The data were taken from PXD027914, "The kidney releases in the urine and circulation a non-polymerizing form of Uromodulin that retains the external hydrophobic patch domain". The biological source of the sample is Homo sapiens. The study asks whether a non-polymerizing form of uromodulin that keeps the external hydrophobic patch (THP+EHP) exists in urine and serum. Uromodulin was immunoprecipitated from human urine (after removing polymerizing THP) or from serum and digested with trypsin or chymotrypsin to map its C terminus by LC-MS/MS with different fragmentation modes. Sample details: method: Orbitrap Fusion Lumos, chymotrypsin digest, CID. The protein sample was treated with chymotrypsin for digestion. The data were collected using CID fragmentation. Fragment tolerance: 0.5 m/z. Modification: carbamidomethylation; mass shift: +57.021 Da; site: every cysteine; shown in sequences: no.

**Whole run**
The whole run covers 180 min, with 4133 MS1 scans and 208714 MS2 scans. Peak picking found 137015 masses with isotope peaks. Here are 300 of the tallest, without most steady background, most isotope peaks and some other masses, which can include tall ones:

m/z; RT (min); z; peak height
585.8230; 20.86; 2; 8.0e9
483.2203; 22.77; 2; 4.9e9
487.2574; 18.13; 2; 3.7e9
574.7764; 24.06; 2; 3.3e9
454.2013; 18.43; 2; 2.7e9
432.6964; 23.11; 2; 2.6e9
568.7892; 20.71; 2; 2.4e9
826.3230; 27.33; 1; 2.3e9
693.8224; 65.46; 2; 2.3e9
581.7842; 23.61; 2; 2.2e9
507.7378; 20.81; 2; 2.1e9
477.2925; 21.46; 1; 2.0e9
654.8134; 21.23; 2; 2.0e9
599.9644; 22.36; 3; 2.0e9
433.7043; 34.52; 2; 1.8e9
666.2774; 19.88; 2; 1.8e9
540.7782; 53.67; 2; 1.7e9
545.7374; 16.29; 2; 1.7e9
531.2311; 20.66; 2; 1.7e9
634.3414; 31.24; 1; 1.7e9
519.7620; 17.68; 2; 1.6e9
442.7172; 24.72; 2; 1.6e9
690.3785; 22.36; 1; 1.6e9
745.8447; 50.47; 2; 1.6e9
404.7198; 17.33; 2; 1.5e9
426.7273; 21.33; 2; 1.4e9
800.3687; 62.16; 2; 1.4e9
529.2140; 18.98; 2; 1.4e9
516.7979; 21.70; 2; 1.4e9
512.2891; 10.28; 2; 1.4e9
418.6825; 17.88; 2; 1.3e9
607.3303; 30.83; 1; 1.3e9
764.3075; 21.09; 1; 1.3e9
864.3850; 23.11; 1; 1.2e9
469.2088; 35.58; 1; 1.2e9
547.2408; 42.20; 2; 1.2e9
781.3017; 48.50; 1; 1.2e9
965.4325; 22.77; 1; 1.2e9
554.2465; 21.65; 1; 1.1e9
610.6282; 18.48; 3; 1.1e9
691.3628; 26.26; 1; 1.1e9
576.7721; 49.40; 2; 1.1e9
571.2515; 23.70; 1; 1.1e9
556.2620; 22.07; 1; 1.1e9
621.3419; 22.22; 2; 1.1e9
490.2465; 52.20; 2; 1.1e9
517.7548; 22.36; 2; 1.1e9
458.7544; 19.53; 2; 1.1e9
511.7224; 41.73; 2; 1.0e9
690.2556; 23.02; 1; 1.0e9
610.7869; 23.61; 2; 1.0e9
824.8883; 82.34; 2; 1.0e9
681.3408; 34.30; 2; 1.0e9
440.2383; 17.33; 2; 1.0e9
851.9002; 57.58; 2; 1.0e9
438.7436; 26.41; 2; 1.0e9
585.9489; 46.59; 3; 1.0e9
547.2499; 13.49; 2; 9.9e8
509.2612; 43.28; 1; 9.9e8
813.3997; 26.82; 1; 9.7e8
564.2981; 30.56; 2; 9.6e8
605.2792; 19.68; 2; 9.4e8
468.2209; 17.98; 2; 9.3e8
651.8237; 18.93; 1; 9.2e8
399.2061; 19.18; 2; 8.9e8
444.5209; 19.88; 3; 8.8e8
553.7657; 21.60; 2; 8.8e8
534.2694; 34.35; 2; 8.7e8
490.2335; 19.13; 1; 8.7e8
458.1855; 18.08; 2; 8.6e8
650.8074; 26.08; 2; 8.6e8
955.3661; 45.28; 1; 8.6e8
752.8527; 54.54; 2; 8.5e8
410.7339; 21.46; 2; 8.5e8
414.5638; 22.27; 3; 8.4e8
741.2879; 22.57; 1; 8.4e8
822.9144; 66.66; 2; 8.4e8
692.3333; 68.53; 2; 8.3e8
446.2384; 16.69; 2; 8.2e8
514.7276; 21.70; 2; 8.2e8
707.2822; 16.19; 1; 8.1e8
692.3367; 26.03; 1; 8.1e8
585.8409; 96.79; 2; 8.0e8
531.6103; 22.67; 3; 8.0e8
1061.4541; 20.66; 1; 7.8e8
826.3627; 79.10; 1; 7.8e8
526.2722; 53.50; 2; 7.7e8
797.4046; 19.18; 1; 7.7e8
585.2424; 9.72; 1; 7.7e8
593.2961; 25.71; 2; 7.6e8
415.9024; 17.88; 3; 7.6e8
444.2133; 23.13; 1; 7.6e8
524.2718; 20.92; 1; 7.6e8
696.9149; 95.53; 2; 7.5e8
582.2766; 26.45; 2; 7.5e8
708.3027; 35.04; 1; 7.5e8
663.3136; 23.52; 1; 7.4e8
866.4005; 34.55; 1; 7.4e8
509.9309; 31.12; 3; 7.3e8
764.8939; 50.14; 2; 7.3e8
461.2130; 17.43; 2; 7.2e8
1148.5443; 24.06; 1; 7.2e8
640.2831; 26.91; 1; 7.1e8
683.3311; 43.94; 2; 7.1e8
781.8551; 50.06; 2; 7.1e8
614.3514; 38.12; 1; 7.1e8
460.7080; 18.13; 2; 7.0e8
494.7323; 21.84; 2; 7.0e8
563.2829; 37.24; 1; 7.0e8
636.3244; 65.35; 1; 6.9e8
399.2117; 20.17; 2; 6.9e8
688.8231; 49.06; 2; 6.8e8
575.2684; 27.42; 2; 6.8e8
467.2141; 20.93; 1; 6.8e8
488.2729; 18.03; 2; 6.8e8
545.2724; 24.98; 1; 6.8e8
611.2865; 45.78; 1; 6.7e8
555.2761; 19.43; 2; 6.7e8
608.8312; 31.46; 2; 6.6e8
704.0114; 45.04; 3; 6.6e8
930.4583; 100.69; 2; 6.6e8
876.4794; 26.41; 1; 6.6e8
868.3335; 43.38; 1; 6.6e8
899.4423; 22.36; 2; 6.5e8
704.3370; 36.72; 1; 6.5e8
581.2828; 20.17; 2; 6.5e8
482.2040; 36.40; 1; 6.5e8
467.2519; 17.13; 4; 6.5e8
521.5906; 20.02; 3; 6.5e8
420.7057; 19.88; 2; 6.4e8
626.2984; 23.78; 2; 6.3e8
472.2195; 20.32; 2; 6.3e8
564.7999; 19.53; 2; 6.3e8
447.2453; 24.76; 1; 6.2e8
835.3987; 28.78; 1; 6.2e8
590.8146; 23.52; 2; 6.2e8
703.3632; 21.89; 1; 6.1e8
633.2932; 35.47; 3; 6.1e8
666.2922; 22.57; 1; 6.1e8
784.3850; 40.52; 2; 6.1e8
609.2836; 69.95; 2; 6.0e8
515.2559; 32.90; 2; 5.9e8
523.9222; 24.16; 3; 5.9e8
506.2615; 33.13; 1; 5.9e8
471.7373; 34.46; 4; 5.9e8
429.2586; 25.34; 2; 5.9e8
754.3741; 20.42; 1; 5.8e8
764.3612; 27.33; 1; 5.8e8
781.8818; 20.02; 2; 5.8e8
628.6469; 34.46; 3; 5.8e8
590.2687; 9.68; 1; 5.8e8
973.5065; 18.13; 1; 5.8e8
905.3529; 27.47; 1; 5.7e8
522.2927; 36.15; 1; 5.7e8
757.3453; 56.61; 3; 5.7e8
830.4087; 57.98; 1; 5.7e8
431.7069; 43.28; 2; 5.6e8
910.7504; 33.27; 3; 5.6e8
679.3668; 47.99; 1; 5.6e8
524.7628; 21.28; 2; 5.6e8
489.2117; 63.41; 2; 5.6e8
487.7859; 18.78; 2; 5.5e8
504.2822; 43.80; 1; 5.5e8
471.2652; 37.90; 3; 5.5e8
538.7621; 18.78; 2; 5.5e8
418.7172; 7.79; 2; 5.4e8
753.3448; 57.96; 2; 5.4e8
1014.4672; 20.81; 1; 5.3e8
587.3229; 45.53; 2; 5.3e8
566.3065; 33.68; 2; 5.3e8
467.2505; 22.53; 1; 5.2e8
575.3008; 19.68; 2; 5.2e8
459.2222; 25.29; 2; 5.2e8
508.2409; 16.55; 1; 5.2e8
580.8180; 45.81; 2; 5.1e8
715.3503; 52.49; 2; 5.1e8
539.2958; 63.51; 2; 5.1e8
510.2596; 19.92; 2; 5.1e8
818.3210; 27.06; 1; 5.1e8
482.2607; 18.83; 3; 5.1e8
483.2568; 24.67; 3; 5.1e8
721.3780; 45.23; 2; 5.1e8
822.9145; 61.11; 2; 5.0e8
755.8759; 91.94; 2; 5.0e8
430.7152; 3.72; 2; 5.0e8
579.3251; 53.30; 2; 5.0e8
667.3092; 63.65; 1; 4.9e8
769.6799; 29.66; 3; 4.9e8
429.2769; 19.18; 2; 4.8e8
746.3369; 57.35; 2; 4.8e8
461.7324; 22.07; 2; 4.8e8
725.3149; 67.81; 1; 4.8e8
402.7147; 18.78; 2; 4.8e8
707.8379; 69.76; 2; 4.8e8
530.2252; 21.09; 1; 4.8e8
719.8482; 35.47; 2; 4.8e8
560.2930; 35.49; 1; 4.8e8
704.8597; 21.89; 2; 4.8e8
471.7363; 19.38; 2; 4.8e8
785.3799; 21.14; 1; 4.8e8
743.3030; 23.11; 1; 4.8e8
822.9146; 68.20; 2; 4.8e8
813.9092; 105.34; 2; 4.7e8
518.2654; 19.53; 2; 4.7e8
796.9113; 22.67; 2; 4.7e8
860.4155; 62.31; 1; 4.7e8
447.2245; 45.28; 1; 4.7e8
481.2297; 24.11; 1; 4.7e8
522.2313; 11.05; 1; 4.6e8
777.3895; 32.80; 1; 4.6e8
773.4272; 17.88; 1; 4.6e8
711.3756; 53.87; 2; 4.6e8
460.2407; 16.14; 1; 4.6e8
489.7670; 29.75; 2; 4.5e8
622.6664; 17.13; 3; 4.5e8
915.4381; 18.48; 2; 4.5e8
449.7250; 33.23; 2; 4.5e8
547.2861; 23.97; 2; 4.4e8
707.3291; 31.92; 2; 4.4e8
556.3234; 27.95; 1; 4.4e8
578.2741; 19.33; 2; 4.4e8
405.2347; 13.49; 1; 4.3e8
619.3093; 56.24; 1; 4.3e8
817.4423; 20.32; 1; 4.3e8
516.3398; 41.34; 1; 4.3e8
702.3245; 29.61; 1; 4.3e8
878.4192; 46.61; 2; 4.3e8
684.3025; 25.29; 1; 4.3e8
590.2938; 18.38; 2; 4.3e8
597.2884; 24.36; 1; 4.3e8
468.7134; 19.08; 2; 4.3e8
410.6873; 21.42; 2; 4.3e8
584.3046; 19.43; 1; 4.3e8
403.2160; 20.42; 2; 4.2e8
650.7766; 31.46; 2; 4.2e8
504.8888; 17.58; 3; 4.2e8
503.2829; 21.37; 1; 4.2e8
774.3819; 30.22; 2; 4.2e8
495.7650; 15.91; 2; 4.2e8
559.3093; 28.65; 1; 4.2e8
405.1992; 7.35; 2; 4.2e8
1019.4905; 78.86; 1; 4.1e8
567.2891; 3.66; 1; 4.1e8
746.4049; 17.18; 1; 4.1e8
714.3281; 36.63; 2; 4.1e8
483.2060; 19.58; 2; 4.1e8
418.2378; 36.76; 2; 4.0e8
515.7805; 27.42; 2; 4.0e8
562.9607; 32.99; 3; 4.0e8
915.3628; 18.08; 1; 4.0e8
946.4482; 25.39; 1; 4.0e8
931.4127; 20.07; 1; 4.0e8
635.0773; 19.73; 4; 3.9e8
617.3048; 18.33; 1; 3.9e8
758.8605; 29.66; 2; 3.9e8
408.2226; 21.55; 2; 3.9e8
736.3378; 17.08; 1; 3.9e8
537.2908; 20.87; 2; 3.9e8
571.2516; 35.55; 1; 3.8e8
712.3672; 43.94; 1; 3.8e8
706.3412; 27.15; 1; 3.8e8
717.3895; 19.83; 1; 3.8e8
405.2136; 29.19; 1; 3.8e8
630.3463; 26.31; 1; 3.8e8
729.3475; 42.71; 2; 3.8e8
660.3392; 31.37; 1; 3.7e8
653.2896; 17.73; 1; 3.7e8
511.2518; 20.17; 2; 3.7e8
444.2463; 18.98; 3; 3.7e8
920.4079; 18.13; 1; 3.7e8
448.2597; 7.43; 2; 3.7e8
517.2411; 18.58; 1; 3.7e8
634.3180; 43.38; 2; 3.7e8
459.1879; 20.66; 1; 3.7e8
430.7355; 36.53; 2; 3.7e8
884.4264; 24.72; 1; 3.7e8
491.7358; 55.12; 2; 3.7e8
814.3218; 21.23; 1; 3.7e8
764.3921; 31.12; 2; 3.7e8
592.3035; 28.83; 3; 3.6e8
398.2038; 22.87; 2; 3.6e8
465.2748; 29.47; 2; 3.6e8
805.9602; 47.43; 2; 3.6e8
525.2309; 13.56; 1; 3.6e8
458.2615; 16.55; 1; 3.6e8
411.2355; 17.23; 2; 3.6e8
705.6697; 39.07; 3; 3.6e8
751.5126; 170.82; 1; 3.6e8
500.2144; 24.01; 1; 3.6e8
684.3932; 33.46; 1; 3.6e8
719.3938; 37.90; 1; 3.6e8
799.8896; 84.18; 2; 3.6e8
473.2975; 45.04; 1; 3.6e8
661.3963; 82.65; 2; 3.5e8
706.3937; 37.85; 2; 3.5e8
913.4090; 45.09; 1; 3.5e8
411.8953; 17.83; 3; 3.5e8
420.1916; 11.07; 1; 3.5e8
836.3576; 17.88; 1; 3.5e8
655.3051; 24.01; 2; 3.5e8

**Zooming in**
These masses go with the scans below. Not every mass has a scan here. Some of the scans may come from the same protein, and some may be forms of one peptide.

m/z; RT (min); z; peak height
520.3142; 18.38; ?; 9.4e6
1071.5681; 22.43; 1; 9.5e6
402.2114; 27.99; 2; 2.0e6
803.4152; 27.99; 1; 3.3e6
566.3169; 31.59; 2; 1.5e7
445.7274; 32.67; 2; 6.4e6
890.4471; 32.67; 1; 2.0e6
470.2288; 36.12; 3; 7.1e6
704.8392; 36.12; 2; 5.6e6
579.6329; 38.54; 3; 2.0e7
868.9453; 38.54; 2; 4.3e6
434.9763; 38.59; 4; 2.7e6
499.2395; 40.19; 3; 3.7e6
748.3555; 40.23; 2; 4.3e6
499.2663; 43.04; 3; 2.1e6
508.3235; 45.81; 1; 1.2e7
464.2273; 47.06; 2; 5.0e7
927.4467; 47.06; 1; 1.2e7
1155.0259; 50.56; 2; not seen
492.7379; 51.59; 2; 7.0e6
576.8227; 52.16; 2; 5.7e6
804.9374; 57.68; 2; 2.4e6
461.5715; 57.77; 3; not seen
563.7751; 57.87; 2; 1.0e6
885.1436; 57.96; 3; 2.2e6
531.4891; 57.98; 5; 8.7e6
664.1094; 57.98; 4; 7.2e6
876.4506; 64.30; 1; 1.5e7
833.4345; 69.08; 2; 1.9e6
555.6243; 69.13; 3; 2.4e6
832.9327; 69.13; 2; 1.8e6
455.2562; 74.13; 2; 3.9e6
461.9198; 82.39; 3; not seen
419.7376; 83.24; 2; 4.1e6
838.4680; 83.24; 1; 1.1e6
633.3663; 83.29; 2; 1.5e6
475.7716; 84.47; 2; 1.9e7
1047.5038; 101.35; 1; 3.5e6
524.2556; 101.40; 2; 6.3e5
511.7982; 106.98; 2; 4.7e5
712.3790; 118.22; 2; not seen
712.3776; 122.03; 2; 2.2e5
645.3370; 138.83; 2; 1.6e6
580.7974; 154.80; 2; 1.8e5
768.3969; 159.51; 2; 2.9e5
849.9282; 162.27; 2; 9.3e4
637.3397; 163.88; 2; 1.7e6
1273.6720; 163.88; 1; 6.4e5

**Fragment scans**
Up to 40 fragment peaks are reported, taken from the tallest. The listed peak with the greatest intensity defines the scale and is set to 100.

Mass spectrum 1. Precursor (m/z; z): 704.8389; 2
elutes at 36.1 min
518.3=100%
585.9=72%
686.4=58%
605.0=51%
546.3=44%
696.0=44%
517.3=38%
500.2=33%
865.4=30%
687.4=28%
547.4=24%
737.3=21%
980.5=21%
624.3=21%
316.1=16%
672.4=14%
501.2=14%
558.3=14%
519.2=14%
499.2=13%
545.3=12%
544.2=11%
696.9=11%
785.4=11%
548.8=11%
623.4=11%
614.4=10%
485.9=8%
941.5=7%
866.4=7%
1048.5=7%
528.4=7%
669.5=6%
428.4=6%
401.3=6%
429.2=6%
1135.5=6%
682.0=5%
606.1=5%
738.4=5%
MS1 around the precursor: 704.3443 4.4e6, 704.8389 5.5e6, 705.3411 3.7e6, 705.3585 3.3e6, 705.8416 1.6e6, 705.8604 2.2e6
ID: AEDLDKLRNDGY
Certainty: secure
Assigned peaks:
624.3 y5
737.3 y6
865.4 y7
980.5 y8
605.0 y10 2+
669.5 y11 2+
316.1 b3
429.2 b4
544.2 b5
672.4 b6
785.4 b7
941.5 b8
528.4 b9 2+
585.9 b10 2+
614.4 b11 2+
401.3 a4
696.0 prec-H2O 2+
738.4 y6 isotope
866.4 y7 isotope

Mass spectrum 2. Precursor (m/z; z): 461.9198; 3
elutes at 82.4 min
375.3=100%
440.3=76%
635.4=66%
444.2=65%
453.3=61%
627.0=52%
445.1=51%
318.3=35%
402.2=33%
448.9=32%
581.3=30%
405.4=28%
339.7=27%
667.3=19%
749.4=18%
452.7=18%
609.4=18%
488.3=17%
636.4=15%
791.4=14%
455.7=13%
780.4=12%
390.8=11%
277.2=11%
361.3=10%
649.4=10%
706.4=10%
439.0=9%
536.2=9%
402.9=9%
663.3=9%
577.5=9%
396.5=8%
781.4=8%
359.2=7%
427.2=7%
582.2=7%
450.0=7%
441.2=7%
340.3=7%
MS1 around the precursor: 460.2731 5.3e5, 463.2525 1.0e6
ID: NRYFPAFEKVL
Certainty: secure
Assigned peaks:
359.2 y3
488.3 y4
318.3 y5 2+
706.4 y6
402.2 y7 2+
581.3 b4
339.7 b5 2+
749.4 b6
375.3 b6 2+
448.9 b7 2+
577.5 b9 2+
627.0 b10 2+
635.4 y5 or y10 2+
582.2 b4 isotope

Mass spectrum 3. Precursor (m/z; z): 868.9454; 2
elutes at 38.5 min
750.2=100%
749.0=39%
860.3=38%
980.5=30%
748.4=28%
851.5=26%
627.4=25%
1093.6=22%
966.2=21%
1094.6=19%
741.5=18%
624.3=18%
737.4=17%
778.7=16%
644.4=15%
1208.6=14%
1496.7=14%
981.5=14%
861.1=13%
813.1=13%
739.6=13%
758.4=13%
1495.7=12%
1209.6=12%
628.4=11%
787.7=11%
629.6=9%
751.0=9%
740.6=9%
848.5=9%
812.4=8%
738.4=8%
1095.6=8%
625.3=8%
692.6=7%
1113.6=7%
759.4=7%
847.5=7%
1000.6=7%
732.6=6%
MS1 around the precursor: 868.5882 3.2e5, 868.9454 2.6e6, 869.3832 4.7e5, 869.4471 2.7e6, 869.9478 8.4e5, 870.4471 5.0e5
Relative to scan 1, this peptide measures about 328.21 Da heavier. Shared peaks include scan 1's y5, y6 and y8. Shifted by that mass, divided by the ion's charge: scan 1's b3 to 644.4 (b6 here), b6 to 1000.6 (b9 here), b7 to 1113.6 (b10 here), b9 2+ to 692.6 (b12 2+ here), b10 2+ to 750.2 (b13 2+ here).
ID: IKSAEDLDKLRNDGY
Certainty: secure
Assigned peaks:
624.3 y5
737.4 y6
980.5 y8
1093.6 y9
1208.6 y10
1495.7 y13
748.4 y13 2+
812.4 y14 2+
644.4 b6
1000.6 b9
1113.6 b10
692.6 b12 2+
750.2 b13 2+
847.5 y7-H2O
848.5 y7-NH3
860.3 prec-H2O 2+
625.3 y5 isotope
738.4 y6 isotope
981.5 y8 isotope
1094.6 y9 isotope
1209.6 y10 isotope

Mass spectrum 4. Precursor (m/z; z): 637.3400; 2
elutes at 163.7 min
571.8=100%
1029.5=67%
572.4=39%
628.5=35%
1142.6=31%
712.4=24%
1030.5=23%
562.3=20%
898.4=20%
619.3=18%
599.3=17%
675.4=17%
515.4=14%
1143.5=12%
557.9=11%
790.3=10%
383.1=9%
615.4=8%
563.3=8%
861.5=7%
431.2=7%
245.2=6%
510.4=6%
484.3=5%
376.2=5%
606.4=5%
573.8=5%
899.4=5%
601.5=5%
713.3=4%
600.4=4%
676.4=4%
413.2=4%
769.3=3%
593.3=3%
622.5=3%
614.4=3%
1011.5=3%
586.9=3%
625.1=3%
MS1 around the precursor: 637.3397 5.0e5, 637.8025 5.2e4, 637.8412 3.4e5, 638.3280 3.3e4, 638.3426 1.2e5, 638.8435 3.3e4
ID: IEGIADLGEMIL
Certainty: secure
Assigned peaks:
245.2 y2
376.2 y3
562.3 y5
675.4 y6
790.3 y7
861.5 y8
413.2 b4
484.3 b5
599.3 b6
712.4 b7
769.3 b8
898.4 b9
1029.5 b10
1142.6 b11
1011.5 b10-H2O
628.5 prec-H2O 2+
563.3 y5 isotope
600.4 b6 isotope
676.4 y6 isotope
713.3 b7 isotope
899.4 b9 isotope
1030.5 b10 isotope
1143.5 b11 isotope

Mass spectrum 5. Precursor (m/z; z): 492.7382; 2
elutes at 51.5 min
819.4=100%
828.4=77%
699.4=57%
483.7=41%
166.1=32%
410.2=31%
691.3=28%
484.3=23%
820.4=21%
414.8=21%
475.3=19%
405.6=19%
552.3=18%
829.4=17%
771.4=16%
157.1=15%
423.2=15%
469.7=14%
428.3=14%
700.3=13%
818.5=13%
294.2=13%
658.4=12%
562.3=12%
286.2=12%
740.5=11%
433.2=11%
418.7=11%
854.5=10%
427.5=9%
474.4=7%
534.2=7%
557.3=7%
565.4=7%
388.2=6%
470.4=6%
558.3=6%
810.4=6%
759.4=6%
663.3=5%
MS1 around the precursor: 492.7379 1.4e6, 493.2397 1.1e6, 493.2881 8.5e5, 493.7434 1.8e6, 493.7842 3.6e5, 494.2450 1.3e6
ID: GVEFEEKF
Certainty: secure
Assigned peaks:
166.1 y1
294.2 y2
423.2 y3
552.3 y4
699.4 y5
828.4 y6
414.8 y6 2+
157.1 b2
286.2 b3
433.2 b4
562.3 b5
691.3 b6
819.4 b7
410.2 b7 2+
810.4 y6-H2O
663.3 a6
483.7 prec-H2O 2+
700.3 y5 isotope
820.4 b7 isotope
829.4 y6 isotope

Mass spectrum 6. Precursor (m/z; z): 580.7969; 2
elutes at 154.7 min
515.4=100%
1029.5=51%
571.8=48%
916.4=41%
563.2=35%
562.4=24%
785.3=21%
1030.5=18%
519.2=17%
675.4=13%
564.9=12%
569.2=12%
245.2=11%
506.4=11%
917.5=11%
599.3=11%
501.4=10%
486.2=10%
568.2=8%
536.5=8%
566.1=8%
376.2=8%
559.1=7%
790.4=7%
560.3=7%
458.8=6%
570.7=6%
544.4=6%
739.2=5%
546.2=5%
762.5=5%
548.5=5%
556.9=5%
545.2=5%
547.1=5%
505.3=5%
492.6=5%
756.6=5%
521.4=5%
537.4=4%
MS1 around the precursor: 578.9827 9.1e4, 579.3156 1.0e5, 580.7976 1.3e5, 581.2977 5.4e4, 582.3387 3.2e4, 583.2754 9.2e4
Relative to scan 4, the neutral mass is about 113.09 Da lighter. Shared peaks include that scan's y2, y3, y5, y6 and y7. Shifted by that mass: that scan's b6 to 486.2 (b5 here), b7 to 599.3 (b6 here), b9 to 785.3 (b8 here), b10 to 916.4 (b9 here), b11 to 1029.5 (b10 here).
ID: EGIADLGEMIL
Certainty: secure
Assigned peaks:
245.2 y2
376.2 y3
505.3 y4
562.4 y5
675.4 y6
790.4 y7
486.2 b5
599.3 b6
785.3 b8
916.4 b9
1029.5 b10
544.4 y5-H2O
571.8 prec-H2O 2+
917.5 b9 isotope
1030.5 b10 isotope

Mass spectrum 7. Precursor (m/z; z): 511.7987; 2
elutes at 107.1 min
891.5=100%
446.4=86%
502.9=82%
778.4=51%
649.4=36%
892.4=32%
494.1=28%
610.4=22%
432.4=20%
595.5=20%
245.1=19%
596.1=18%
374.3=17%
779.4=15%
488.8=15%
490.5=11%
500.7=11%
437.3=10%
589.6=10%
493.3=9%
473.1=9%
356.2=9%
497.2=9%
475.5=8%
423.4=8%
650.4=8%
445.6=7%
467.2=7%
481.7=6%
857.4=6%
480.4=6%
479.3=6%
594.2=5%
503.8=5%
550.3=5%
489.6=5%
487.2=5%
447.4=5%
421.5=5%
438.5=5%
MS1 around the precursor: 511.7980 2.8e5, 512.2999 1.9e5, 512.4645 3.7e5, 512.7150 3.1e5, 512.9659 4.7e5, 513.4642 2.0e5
ID: ADIHLVELL
Certainty: secure
Assigned peaks:
245.1 y2
374.3 y3
437.3 b4
550.3 b5
649.4 b6
778.4 b7
891.5 b8
446.4 b8 2+
356.2 y3-H2O
467.2 y8-H2O 2+
502.9 prec-H2O 2+
650.4 b6 isotope
779.4 b7 isotope
892.4 b8 isotope

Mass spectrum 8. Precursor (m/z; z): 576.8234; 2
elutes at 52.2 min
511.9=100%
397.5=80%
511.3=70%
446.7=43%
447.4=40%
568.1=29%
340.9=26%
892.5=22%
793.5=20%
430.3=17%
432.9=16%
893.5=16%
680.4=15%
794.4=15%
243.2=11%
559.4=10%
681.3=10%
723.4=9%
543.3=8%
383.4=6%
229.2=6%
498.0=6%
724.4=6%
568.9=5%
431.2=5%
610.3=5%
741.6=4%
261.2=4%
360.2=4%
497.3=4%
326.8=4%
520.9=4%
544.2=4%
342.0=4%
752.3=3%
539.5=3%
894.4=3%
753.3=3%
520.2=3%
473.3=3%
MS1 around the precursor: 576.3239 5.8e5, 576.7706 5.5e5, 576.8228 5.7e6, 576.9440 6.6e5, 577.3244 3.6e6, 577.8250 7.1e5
ID: SRADIHLVEL
Certainty: secure
Assigned peaks:
261.2 y2
360.2 y3
473.3 y4
610.3 y5
723.4 y6
430.3 b4
543.3 b5
680.4 b6
340.9 b6 2+
793.5 b7
397.5 b7 2+
892.5 b8
446.7 b8 2+
511.3 b9 2+
243.2 y2-H2O
568.1 prec-H2O 2+
431.2 b4 isotope
544.2 b5 isotope
893.5 b8 isotope

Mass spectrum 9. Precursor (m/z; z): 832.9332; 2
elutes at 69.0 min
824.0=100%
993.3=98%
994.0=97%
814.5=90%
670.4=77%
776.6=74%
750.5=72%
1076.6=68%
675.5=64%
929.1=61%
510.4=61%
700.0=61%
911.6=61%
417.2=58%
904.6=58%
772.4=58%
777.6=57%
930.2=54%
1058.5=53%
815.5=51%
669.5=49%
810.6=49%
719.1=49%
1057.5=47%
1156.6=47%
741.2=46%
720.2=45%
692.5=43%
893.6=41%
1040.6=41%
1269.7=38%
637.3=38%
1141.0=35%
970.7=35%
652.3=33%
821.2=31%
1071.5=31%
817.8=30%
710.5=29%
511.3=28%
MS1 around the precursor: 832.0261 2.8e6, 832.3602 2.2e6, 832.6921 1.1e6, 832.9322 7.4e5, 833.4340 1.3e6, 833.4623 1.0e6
ID: ISDICPKKDVLETF
Certainty: secure
Assigned peaks:
1076.6 y9
675.5 y11 2+
776.6 y13 2+
814.5 b7
1057.5 b9
1156.6 b10
1269.7 b11
824.0 prec-H2O 2+
815.5 b7 isotope

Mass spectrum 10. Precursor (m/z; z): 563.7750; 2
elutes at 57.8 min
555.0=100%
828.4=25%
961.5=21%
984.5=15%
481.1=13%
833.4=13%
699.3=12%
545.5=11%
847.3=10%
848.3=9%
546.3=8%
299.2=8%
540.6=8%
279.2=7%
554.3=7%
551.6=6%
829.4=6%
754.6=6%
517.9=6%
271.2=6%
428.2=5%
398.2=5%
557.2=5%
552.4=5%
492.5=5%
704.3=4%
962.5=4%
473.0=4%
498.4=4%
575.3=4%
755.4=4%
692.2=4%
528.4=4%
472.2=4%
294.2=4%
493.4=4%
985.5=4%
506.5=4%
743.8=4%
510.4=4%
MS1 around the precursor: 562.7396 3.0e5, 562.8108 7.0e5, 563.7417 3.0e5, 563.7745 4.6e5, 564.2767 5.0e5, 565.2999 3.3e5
Against scan 5, the neutral mass is about 142.07 Da heavier. Recurring here: scan 5's y2, y4, y5 and y6. Shifted by that mass: that scan's b2 to 299.2 (b4 here), b3 to 428.2 (b5 here), b4 to 575.3 (b6 here), b5 to 704.3 (b7 here), b6 to 833.4 (b8 here).
ID: AAGVEFEEKF
Certainty: secure
Assigned peaks:
294.2 y2
552.4 y4
699.3 y5
828.4 y6
984.5 y8
528.4 y9 2+
299.2 b4
428.2 b5
575.3 b6
704.3 b7
833.4 b8
961.5 b9
481.1 b9 2+
557.2 b6-H2O
271.2 a4
555.0 prec-H2O 2+
829.4 y6 isotope
962.5 b9 isotope
985.5 y8 isotope

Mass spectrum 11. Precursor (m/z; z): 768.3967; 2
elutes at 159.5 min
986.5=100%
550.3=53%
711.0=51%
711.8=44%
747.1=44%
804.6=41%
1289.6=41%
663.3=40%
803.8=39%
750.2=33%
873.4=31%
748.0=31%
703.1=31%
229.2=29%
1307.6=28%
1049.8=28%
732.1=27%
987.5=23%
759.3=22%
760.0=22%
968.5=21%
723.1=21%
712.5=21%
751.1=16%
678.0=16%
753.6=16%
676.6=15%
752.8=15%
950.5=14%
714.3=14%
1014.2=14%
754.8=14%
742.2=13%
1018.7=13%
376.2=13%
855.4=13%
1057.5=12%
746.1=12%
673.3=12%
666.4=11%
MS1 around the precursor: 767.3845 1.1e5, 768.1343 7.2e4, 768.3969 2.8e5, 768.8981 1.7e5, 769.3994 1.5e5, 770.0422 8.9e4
ID: VEELDSSLISSFPL
Certainty: secure
Assigned peaks:
376.2 y3
550.3 y5
663.3 y6
950.5 y9
673.3 b6
873.4 b8
986.5 b9
742.2 b7-H2O
855.4 b8-H2O
968.5 b9-H2O
1289.6 b12-H2O
229.2 y2 or b2
1307.6 y12 or b12
759.3 prec-H2O 2+
987.5 b9 isotope

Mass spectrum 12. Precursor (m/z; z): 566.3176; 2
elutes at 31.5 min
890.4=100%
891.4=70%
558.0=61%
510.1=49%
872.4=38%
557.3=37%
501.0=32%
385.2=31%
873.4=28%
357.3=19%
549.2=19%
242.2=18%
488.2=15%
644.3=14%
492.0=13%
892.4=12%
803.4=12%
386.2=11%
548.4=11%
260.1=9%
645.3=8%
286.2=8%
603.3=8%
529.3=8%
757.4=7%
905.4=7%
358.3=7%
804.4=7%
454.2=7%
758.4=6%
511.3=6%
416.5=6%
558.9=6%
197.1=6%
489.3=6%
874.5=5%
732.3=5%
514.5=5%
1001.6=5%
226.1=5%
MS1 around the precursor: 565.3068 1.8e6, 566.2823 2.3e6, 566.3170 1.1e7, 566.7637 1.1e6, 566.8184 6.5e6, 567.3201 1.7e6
Against scan 3, this peptide measures about 605.26 Da lighter. Recurring here: that scan's b6. Moved by the same mass, divided by the ion's charge: scan 3's y9 to 488.2 (y4 here), y10 to 603.3 (y5 here), y13 to 890.4 (y8 here), y14 2+ to 510.1 (y9 2+ here).
ID: IKSAEDLDKL
Certainty: secure
Assigned peaks:
260.1 y2
488.2 y4
603.3 y5
732.3 y6
803.4 y7
890.4 y8
510.1 y9 2+
242.2 b2
529.3 b5
644.3 b6
757.4 b7
872.4 b8
357.3 y3-H2O
1001.6 y9-NH3
501.0 b9 2+ or y9-H2O 2+
557.3 prec-H2O 2+
489.3 y4 isotope
645.3 b6 isotope
804.4 y7 isotope
891.4 y8 isotope

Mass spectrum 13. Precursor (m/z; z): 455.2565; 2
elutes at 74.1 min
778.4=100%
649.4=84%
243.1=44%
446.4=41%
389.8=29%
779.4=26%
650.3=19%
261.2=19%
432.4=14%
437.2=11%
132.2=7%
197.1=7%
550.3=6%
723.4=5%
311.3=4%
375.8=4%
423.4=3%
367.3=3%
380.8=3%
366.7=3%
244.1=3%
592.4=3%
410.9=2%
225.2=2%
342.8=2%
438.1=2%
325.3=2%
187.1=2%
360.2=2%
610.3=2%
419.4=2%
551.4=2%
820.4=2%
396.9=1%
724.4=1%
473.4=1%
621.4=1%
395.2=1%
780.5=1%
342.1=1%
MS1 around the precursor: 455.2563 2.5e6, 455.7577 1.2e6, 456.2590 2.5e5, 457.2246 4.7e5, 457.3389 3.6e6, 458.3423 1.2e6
Against scan 7, the neutral mass is about 113.08 Da lighter. The peaks in common include scan 7's b4, b5, b6 and b7. Moved by the same mass, divided by the ion's charge: scan 7's b8 2+ to 389.8 (b7 2+ here), y2 to 132.2 (y1 here), y3 to 261.2 (y2 here).
ID: ADIHLVEL
Certainty: secure
Assigned peaks:
132.2 y1
261.2 y2
723.4 y6
187.1 b2
437.2 b4
550.3 b5
649.4 b6
778.4 b7
389.8 b7 2+
243.1 y2-H2O
592.4 y5-H2O
410.9 y7-H2O 2+
446.4 prec-H2O 2+
438.1 b4 isotope
551.4 b5 isotope
650.3 b6 isotope
724.4 y6 isotope
779.4 b7 isotope

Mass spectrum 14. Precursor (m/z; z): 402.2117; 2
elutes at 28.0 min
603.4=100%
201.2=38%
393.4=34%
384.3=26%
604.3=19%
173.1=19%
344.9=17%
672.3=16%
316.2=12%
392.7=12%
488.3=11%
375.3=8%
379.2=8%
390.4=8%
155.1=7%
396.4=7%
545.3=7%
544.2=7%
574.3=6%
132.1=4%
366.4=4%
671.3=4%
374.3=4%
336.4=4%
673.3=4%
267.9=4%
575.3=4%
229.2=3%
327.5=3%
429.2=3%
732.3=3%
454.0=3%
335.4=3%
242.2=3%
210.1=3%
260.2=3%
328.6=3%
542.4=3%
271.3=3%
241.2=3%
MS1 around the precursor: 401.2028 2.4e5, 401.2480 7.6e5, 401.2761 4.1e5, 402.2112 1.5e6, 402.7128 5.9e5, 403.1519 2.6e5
Against scan 12, the neutral mass is about 328.21 Da lighter. Shared peaks include that scan's y2, y4, y5 and y6. Moved by the same mass: that scan's b5 to 201.2 (b2 here), b6 to 316.2 (b3 here), b7 to 429.2 (b4 here), b8 to 544.2 (b5 here).
ID: AEDLDKL
Certainty: secure
Assigned peaks:
132.1 y1
260.2 y2
375.3 y3
488.3 y4
603.4 y5
732.3 y6
201.2 b2
316.2 b3
429.2 b4
544.2 b5
672.3 b6
242.2 y2-H2O
173.1 a2
393.4 prec-H2O 2+
604.3 y5 isotope
673.3 b6 isotope

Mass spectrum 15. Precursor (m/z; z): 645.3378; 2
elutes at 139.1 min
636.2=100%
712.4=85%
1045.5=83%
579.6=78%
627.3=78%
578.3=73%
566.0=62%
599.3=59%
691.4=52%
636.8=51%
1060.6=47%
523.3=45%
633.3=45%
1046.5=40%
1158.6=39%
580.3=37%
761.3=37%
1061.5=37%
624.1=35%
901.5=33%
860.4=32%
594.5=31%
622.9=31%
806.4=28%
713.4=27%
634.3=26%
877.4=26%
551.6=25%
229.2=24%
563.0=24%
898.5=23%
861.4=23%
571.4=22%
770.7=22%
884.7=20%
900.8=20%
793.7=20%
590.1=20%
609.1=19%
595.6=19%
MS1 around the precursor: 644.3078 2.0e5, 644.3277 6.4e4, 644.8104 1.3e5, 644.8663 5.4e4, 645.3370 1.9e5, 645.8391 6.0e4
Relative to scan 4, the neutral mass is about 16.00 Da heavier. Recurring here: that scan's b6, b7 and b9. Shifted by that mass: scan 4's b10 to 1045.5, b11 to 1158.6, y5 to 578.3, y6 to 691.4, y7 to 806.4.
ID: IEGIADLGEM[Oxidation]IL
Certainty: secure
Assigned peaks:
578.3 y5
691.4 y6
806.4 y7
877.4 y8
599.3 b6
712.4 b7
898.5 b9
1045.5 b10
1158.6 b11
636.2 prec-H2O 2+
713.4 b7 isotope
1046.5 b10 isotope

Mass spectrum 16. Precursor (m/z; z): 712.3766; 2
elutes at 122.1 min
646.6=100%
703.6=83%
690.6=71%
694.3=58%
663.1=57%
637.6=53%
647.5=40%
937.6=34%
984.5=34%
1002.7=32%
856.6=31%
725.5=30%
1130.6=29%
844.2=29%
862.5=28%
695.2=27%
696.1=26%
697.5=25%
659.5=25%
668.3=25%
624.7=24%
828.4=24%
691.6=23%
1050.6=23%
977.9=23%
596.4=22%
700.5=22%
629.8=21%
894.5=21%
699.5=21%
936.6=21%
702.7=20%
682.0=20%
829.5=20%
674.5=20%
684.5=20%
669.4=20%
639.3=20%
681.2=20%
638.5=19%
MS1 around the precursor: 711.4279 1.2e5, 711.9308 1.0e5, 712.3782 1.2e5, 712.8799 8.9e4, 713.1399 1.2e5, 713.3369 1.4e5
Relative to scan 10, the neutral mass is about 297.20 Da heavier. Recurring here: scan 10's y5, y6 and y8. Shifted by that mass: that scan's b4 to 596.4 (b7 here), b5 to 725.5 (b8 here), b8 to 1130.6 (b11 here).
ID: LLAAAGVEFEEKF
Certainty: probable
Assigned peaks:
699.5 y5
828.4 y6
984.5 y8
596.4 b7
725.5 b8
1130.6 b11
703.6 prec-H2O 2+

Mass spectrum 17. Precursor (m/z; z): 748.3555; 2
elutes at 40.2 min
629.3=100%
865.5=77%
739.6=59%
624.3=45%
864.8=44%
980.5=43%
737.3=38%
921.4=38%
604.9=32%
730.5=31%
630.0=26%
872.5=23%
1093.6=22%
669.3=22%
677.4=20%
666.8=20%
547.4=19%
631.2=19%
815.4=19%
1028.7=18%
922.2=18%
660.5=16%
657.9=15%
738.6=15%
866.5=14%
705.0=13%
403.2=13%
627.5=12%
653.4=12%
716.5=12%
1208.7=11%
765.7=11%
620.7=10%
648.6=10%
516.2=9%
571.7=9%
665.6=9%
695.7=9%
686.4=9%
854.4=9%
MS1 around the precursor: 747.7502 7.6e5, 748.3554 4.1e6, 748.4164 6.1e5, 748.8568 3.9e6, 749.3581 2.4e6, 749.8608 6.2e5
Against scan 1, the neutral mass is about 87.03 Da heavier. Shared peaks include scan 1's y5, y6, y7, y8, y10 2+ and y11 2+. Moved by the same mass, divided by the ion's charge: that scan's b3 to 403.2 (b4 here), b4 to 516.2 (b5 here), b7 to 872.5 (b8 here), b10 2+ to 629.3 (b11 2+ here), b11 2+ to 657.9 (b12 2+ here).
ID: SAEDLDKLRNDGY
Certainty: secure
Assigned peaks:
624.3 y5
737.3 y6
865.5 y7
980.5 y8
1093.6 y9
547.4 y9 2+
1208.7 y10
604.9 y10 2+
669.3 y11 2+
705.0 y12 2+
403.2 b4
516.2 b5
872.5 b8
629.3 b11 2+
657.9 b12 2+
660.5 y11-H2O 2+
854.4 b8-H2O
739.6 prec-H2O 2+
866.5 y7 isotope

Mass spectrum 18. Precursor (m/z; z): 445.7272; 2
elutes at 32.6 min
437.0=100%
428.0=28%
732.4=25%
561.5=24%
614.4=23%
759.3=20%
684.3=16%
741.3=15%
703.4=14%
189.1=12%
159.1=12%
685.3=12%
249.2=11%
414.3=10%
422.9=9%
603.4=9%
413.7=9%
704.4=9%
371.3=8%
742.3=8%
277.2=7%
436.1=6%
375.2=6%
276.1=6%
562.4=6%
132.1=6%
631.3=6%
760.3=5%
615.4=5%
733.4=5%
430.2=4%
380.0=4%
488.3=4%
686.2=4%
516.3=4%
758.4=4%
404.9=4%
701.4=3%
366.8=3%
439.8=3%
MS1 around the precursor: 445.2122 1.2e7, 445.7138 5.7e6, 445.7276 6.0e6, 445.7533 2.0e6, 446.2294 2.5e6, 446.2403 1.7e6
Compared with scan 14, the neutral mass is about 87.03 Da heavier. Recurring here: that scan's y1, y3, y4, y5 and y6. Moved by the same mass: scan 14's b4 to 516.3 (b5 here), b5 to 631.3 (b6 here), b6 to 759.3 (b7 here).
ID: SAEDLDKL
Certainty: secure
Assigned peaks:
132.1 y1
375.2 y3
488.3 y4
603.4 y5
732.4 y6
366.8 y6 2+
159.1 b2
516.3 b5
631.3 b6
759.3 b7
741.3 b7-H2O
437.0 prec-H2O 2+
733.4 y6 isotope
742.3 b7-H2O isotope
760.3 b7 isotope

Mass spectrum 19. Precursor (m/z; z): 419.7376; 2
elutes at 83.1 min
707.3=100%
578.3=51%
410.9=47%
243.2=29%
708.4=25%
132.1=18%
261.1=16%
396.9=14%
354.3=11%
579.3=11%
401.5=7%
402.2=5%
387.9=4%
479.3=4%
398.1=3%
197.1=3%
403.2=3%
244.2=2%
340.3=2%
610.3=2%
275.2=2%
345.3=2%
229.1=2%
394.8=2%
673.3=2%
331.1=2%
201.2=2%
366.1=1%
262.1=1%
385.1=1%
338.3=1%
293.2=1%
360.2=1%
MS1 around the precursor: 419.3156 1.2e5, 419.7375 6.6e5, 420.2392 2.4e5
Against scan 13, this peptide measures about 71.04 Da lighter. Recurring here: scan 13's y1 and y2. Moved by the same mass, divided by the ion's charge: scan 13's b5 to 479.3 (b4 here), b6 to 578.3 (b5 here), b7 to 707.3 (b6 here), b7 2+ to 354.3 (b6 2+ here).
ID: DIHLVEL
Certainty: probable
Assigned peaks:
132.1 y1
261.1 y2
360.2 y3
610.3 y5
479.3 b4
578.3 b5
707.3 b6
354.3 b6 2+
243.2 y2-H2O
201.2 a2
410.9 prec-H2O 2+
579.3 b5 isotope
708.4 b6 isotope

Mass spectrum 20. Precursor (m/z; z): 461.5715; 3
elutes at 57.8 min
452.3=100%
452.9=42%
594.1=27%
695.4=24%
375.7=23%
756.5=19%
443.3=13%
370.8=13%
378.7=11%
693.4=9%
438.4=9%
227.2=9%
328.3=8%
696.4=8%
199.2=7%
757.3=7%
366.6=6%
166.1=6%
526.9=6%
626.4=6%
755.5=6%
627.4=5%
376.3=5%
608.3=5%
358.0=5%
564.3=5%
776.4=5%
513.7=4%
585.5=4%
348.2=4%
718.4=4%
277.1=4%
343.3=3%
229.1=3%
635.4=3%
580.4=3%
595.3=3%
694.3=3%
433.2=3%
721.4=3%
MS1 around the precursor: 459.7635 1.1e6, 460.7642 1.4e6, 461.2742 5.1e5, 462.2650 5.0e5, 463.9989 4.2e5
ID: PVCPPEEKDAKL
Certainty: uncertain
Assigned peaks:
513.7 y9 2+
594.1 y10 2+
526.9 b9 2+
626.4 b11 2+

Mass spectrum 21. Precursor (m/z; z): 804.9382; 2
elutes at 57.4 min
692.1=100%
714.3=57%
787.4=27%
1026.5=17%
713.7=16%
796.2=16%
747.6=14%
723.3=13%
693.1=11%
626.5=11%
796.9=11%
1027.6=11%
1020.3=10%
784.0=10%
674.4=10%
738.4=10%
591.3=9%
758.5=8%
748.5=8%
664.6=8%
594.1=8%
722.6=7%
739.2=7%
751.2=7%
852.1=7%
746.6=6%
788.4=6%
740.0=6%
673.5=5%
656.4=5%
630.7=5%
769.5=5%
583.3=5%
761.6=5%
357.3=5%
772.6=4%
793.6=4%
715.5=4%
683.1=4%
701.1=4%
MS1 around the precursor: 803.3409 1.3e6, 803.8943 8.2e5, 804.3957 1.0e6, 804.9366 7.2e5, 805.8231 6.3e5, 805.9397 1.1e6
ID: LLPVCPPEEKDAKL
Certainty: probable
Assigned peaks:
1026.5 y9
594.1 y10 2+
692.1 y12 2+
583.3 b5
796.2 prec-H2O 2+
1027.6 y9 isotope

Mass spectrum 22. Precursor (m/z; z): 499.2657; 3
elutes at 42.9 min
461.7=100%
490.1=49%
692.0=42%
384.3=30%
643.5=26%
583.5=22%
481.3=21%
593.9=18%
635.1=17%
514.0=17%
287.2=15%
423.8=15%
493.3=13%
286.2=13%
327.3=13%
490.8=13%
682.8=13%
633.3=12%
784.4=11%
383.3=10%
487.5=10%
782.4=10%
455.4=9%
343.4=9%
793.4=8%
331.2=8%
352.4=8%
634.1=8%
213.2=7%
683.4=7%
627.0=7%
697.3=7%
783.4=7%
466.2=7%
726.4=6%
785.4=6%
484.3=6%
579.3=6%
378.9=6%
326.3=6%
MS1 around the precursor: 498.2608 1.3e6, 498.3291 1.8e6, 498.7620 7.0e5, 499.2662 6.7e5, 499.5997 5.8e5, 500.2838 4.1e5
ID: LPVCPPEEKDAKL
Certainty: secure
Assigned peaks:
331.2 y3
352.4 y6 2+
514.0 y9 2+
593.9 y10 2+
643.5 y11 2+
692.0 y12 2+
793.4 b7
583.5 b10 2+
343.4 y6-H2O 2+ or y9 3+
461.7 b8 2+ or y12 3+
682.8 b12 2+ or y12-H2O 2+
493.3 prec-H2O 3+

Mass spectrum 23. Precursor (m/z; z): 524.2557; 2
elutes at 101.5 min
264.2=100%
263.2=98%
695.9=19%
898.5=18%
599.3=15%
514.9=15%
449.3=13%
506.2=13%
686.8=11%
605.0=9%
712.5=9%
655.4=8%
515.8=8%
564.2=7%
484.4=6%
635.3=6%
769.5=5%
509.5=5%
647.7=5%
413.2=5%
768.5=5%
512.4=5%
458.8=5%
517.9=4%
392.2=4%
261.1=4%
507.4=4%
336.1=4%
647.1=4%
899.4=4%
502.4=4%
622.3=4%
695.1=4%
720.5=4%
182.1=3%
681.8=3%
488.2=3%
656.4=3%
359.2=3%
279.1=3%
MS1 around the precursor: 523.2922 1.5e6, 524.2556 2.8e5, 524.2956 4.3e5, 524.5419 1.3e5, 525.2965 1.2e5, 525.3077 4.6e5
Against scan 4, the neutral mass is about 226.17 Da lighter. The peaks in common include scan 4's b4, b5, b6, b7, b8 and b9. Shifted by that mass: scan 4's y5 to 336.1 (y3 here), y6 to 449.3 (y4 here), y7 to 564.2 (y5 here), y8 to 635.3 (y6 here).
ID: IEGIADLGEM
Certainty: secure
Assigned peaks:
279.1 y2
336.1 y3
449.3 y4
564.2 y5
635.3 y6
413.2 b4
484.4 b5
599.3 b6
712.5 b7
769.5 b8
898.5 b9
261.1 y2-H2O
899.4 b9 isotope

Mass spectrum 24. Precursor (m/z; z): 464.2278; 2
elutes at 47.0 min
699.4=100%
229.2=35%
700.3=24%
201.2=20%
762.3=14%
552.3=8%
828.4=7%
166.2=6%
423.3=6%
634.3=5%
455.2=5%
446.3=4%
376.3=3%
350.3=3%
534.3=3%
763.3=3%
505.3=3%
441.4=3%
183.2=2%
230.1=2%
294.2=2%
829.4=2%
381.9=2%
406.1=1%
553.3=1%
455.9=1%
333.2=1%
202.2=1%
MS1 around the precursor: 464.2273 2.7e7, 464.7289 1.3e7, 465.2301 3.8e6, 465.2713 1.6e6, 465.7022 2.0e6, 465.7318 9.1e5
Relative to scan 5, this peptide measures about 57.02 Da lighter. Recurring here: scan 5's y1, y2, y3, y4, y5 and y6. Moved by the same mass: that scan's b3 to 229.2 (b2 here), b4 to 376.3 (b3 here), b5 to 505.3 (b4 here), b6 to 634.3 (b5 here), b7 to 762.3 (b6 here).
ID: VEFEEKF
Certainty: secure
Assigned peaks:
166.2 y1
294.2 y2
423.3 y3
552.3 y4
699.4 y5
350.3 y5 2+
828.4 y6
229.2 b2
376.3 b3
505.3 b4
634.3 b5
762.3 b6
534.3 y4-H2O
201.2 a2
455.2 prec-H2O 2+
553.3 y4 isotope
700.3 y5 isotope
763.3 b6 isotope
829.4 y6 isotope

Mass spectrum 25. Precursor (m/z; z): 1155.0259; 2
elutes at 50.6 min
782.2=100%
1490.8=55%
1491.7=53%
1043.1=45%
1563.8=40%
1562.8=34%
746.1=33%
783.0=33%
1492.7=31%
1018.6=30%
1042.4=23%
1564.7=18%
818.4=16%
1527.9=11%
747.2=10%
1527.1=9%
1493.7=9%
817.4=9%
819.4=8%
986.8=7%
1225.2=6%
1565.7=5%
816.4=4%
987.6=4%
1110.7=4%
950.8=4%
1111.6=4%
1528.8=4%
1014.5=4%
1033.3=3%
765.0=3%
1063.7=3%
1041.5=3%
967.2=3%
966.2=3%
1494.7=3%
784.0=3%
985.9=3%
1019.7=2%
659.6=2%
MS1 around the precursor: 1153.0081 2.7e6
ID: unidentified

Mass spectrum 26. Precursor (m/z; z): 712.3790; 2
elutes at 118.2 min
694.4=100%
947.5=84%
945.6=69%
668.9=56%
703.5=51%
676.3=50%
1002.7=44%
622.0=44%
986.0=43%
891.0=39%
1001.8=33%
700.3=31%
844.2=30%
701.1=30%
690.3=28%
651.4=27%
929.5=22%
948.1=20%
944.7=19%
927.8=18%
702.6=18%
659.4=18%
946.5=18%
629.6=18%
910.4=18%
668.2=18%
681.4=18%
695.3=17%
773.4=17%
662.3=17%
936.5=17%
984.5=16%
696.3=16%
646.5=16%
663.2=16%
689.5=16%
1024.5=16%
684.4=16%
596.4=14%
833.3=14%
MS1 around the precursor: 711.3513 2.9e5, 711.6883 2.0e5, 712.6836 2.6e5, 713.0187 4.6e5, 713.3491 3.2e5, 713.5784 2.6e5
ID: LLAAAGVEFEEKF
Certainty: probable
Assigned peaks:
984.5 y8
596.4 b7
910.4 y7-NH3
703.5 prec-H2O 2+

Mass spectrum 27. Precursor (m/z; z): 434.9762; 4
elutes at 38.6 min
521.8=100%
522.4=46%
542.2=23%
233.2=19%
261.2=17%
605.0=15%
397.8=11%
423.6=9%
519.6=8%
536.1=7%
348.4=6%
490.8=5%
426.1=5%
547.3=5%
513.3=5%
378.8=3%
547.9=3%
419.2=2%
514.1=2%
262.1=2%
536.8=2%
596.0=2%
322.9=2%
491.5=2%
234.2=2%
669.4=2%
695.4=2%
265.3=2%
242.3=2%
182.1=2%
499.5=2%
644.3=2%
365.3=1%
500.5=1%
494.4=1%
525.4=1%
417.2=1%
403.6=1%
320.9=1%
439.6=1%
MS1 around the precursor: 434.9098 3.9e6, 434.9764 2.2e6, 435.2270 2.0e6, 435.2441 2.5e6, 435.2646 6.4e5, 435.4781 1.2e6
ID: IKSAEDLDKLRNDGY
Certainty: secure
Assigned peaks:
490.8 y8 2+
547.3 y9 2+
605.0 y10 2+
542.2 y14 3+
322.9 b6 2+
519.6 b14 3+
596.0 y10-H2O 2+
397.8 y10-H2O 3+

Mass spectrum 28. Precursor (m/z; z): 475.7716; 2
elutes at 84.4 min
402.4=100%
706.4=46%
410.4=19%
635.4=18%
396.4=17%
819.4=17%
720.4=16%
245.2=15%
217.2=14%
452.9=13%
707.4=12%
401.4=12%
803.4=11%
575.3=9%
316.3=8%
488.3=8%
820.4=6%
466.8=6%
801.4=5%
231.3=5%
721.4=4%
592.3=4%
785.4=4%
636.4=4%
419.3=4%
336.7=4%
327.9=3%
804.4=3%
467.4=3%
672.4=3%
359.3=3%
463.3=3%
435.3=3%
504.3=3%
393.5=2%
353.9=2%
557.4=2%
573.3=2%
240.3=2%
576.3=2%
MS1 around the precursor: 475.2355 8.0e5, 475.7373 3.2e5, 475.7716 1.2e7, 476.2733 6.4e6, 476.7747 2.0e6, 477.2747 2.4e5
Compared with scan 2, the neutral mass is about 433.21 Da lighter. Recurring here: scan 2's y3, y4, y6 and y7 2+. Shifted by that mass, divided by the ion's charge: scan 2's b6 to 316.3 (b3 here), b10 2+ to 410.4 (b7 2+ here).
ID: FPAFEKVL
Certainty: secure
Assigned peaks:
231.3 y2
359.3 y3
488.3 y4
635.4 y5
706.4 y6
353.9 y6 2+
803.4 y7
402.4 y7 2+
245.2 b2
316.3 b3
463.3 b4
592.3 b5
720.4 b6
819.4 b7
410.4 b7 2+
801.4 b7-H2O
217.2 a2
435.3 a4
466.8 prec-H2O 2+
636.4 y5 isotope
707.4 y6 isotope
721.4 b6 isotope
804.4 y7 isotope
820.4 b7 isotope

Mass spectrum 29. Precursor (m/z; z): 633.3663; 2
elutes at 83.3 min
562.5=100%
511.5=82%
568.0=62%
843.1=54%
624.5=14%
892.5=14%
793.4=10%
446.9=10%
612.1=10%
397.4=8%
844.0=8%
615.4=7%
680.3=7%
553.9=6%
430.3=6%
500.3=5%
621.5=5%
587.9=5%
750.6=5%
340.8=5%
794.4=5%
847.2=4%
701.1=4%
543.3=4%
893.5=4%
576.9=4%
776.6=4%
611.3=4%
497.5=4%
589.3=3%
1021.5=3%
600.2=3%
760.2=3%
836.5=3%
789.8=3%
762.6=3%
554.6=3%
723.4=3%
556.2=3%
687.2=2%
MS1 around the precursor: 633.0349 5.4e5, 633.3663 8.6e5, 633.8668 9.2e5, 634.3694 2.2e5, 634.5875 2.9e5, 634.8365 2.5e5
Against scan 8, this peptide measures about 113.09 Da heavier. Recurring here: scan 8's b4, b5, b6, b7, b7 2+, b8 and b8 2+. Shifted by that mass, divided by the ion's charge: that scan's b9 2+ to 568.0 (b10 2+ here), y5 to 723.4 (y6 here), y6 to 836.5 (y7 here).
ID: SRADIHLVELL
Certainty: probable
Assigned peaks:
723.4 y6
836.5 y7
430.3 b4
543.3 b5
680.3 b6
793.4 b7
397.4 b7 2+
892.5 b8
446.9 b8 2+
1021.5 b9
568.0 b10 2+
511.5 b9 2+ or y9 2+
624.5 prec-H2O 2+
794.4 b7 isotope
893.5 b8 isotope

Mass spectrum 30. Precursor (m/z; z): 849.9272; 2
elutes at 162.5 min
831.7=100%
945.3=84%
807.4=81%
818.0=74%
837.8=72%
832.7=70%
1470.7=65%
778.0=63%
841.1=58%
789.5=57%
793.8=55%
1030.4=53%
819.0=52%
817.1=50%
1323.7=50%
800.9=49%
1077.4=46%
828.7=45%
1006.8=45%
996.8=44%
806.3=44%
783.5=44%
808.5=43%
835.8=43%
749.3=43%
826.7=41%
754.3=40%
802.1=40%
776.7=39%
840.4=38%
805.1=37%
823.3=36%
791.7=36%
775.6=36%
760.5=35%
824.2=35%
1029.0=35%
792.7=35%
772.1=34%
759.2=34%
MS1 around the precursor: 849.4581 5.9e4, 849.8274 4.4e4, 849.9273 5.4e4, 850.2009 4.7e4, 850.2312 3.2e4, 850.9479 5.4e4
ID: unidentified

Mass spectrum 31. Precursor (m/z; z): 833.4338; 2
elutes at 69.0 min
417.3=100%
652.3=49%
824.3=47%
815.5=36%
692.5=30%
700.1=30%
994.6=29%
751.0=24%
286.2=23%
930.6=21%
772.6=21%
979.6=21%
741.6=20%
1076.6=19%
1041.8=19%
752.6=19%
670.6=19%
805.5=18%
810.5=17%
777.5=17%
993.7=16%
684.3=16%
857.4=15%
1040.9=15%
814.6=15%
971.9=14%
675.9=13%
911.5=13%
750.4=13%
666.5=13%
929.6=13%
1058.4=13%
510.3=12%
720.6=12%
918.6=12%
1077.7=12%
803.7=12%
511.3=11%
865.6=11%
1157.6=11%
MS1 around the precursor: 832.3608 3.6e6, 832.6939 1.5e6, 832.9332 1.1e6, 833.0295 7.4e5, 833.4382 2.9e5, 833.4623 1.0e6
ID: ISDICPKKDVLETF via the M+1 peak
Certainty: favoured
Assigned peaks:
979.6 y8
1076.6 y9
814.6 b7
700.1 b12 2+
417.3 y7-H2O 2+
824.3 prec-H2O 2+
1077.7 y9 isotope

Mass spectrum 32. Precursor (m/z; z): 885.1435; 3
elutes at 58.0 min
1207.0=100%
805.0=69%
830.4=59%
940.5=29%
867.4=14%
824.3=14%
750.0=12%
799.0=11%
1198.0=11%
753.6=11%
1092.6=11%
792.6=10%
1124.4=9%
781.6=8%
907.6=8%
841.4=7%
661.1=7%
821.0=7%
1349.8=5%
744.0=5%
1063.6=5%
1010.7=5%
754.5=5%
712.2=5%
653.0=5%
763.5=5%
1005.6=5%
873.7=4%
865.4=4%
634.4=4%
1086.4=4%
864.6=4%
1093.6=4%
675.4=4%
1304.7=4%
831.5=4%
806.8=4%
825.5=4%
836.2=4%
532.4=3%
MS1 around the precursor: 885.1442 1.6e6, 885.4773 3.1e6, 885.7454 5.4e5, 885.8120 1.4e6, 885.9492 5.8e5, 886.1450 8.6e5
ID: LQPGSPRKPPMDEKSLEEARKIF
Certainty: probable
Assigned peaks:
634.4 y5
763.5 y6
1005.6 y8
1092.6 y9
1349.8 y11
675.4 y11 2+
1086.4 y18 2+
753.6 y19 3+
1207.0 y21 2+
805.0 y21 3+
864.6 b8
1304.7 b12
653.0 b12 2+
781.6 b14 2+
1010.7 b18 2+
1124.4 b20 2+
750.0 b20 3+
792.6 b21 3+
830.4 b22 3+
1198.0 y21-H2O 2+ or y21-NH3 2+
1093.6 y9 isotope

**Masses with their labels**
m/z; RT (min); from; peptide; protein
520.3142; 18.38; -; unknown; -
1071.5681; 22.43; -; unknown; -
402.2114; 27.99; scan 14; AEDLDKL; GSTA1 (or a close relative)
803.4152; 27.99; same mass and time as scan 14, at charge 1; AEDLDKL; GSTA1 (or a close relative)
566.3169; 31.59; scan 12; IKSAEDLDKL; GSTA1 (or a close relative)
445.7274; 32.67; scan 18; SAEDLDKL; GSTA1 (or a close relative)
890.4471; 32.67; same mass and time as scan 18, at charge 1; SAEDLDKL; GSTA1 (or a close relative)
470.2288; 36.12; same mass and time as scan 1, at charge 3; AEDLDKLRNDGY; GSTA1 (or a close relative)
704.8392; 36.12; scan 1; AEDLDKLRNDGY; GSTA1 (or a close relative)
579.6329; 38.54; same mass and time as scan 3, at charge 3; IKSAEDLDKLRNDGY; GSTA1 (or a close relative)
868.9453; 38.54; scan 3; IKSAEDLDKLRNDGY; GSTA1 (or a close relative)
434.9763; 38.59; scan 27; IKSAEDLDKLRNDGY; GSTA1 (or a close relative)
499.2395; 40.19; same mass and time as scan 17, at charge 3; SAEDLDKLRNDGY; GSTA1 (or a close relative)
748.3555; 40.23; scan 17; SAEDLDKLRNDGY; GSTA1 (or a close relative)
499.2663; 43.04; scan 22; LPVCPPEEKDAKL; GSTA1
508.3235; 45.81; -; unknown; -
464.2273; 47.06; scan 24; VEFEEKF; GSTA1 (or a close relative)
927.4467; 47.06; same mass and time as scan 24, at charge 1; VEFEEKF; GSTA1 (or a close relative)
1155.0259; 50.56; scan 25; unknown; -
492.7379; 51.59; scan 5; GVEFEEKF; GSTA1 (or a close relative)
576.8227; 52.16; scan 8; SRADIHLVEL; GSTA1 (or a close relative)
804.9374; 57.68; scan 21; LLPVCPPEEKDAKL; GSTA1
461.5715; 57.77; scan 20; PVCPPEEKDAKL (uncertain); GSTA1, if the peptide is right
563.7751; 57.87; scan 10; AAGVEFEEKF; GSTA1 (or a close relative)
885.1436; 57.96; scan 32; LQPGSPRKPPMDEKSLEEARKIF; GSTA1
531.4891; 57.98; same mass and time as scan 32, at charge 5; LQPGSPRKPPMDEKSLEEARKIF; GSTA1
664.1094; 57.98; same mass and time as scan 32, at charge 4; LQPGSPRKPPMDEKSLEEARKIF; GSTA1
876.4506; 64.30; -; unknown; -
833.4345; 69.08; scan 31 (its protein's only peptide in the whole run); ISDICPKKDVLETF via the M+1 peak (uncertain); CD9, if the peptide is right (rests on one peptide)
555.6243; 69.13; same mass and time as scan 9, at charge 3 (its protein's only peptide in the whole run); ISDICPKKDVLETF; CD9 (rests on one peptide)
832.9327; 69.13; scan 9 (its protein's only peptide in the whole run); ISDICPKKDVLETF; CD9 (rests on one peptide)
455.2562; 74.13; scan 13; ADIHLVEL; GSTA1 (or a close relative)
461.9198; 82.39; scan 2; NRYFPAFEKVL; GSTA1 (or a close relative)
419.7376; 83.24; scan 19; DIHLVEL; GSTA1 (or a close relative)
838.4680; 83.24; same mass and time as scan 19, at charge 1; DIHLVEL; GSTA1 (or a close relative)
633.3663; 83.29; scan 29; SRADIHLVELL; GSTA1 (or a close relative)
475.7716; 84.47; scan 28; FPAFEKVL; GSTA1 (or a close relative)
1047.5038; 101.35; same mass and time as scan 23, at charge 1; IEGIADLGEM; GSTA1 (or a close relative)
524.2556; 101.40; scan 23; IEGIADLGEM; GSTA1 (or a close relative)
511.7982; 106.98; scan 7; ADIHLVELL; GSTA1 (or a close relative)
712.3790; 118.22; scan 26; LLAAAGVEFEEKF; GSTA1 (or a close relative)
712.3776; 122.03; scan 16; LLAAAGVEFEEKF; GSTA1 (or a close relative)
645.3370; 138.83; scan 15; IEGIADLGEM[Oxidation]IL; GSTA1 (or a close relative)
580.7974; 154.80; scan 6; EGIADLGEMIL; GSTA1 (or a close relative)
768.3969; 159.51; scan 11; VEELDSSLISSFPL; GSTA1 (or a close relative)
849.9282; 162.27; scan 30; unknown; -
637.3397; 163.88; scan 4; IEGIADLGEMIL; GSTA1 (or a close relative)
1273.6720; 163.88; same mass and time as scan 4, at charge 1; IEGIADLGEMIL; GSTA1 (or a close relative)

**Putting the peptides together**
- Scans 1, 2, 3, 4, 5, 6, 7, 8, 10, 11, 12, 13, 14, 15, 16, 17, 18, 19, 21, 22, 23, 24, 26, 27, 28, 29 and 32: 24 peptides of Glutathione S-transferase A1 (GSTA1, P08263). These scans cover residues 22-49, 96-121, 130-140, 154-164, 167-180 and 198-220 of its 222 residues. 21 of the peptides could also come from a close relative. Scan 20 may belong here too.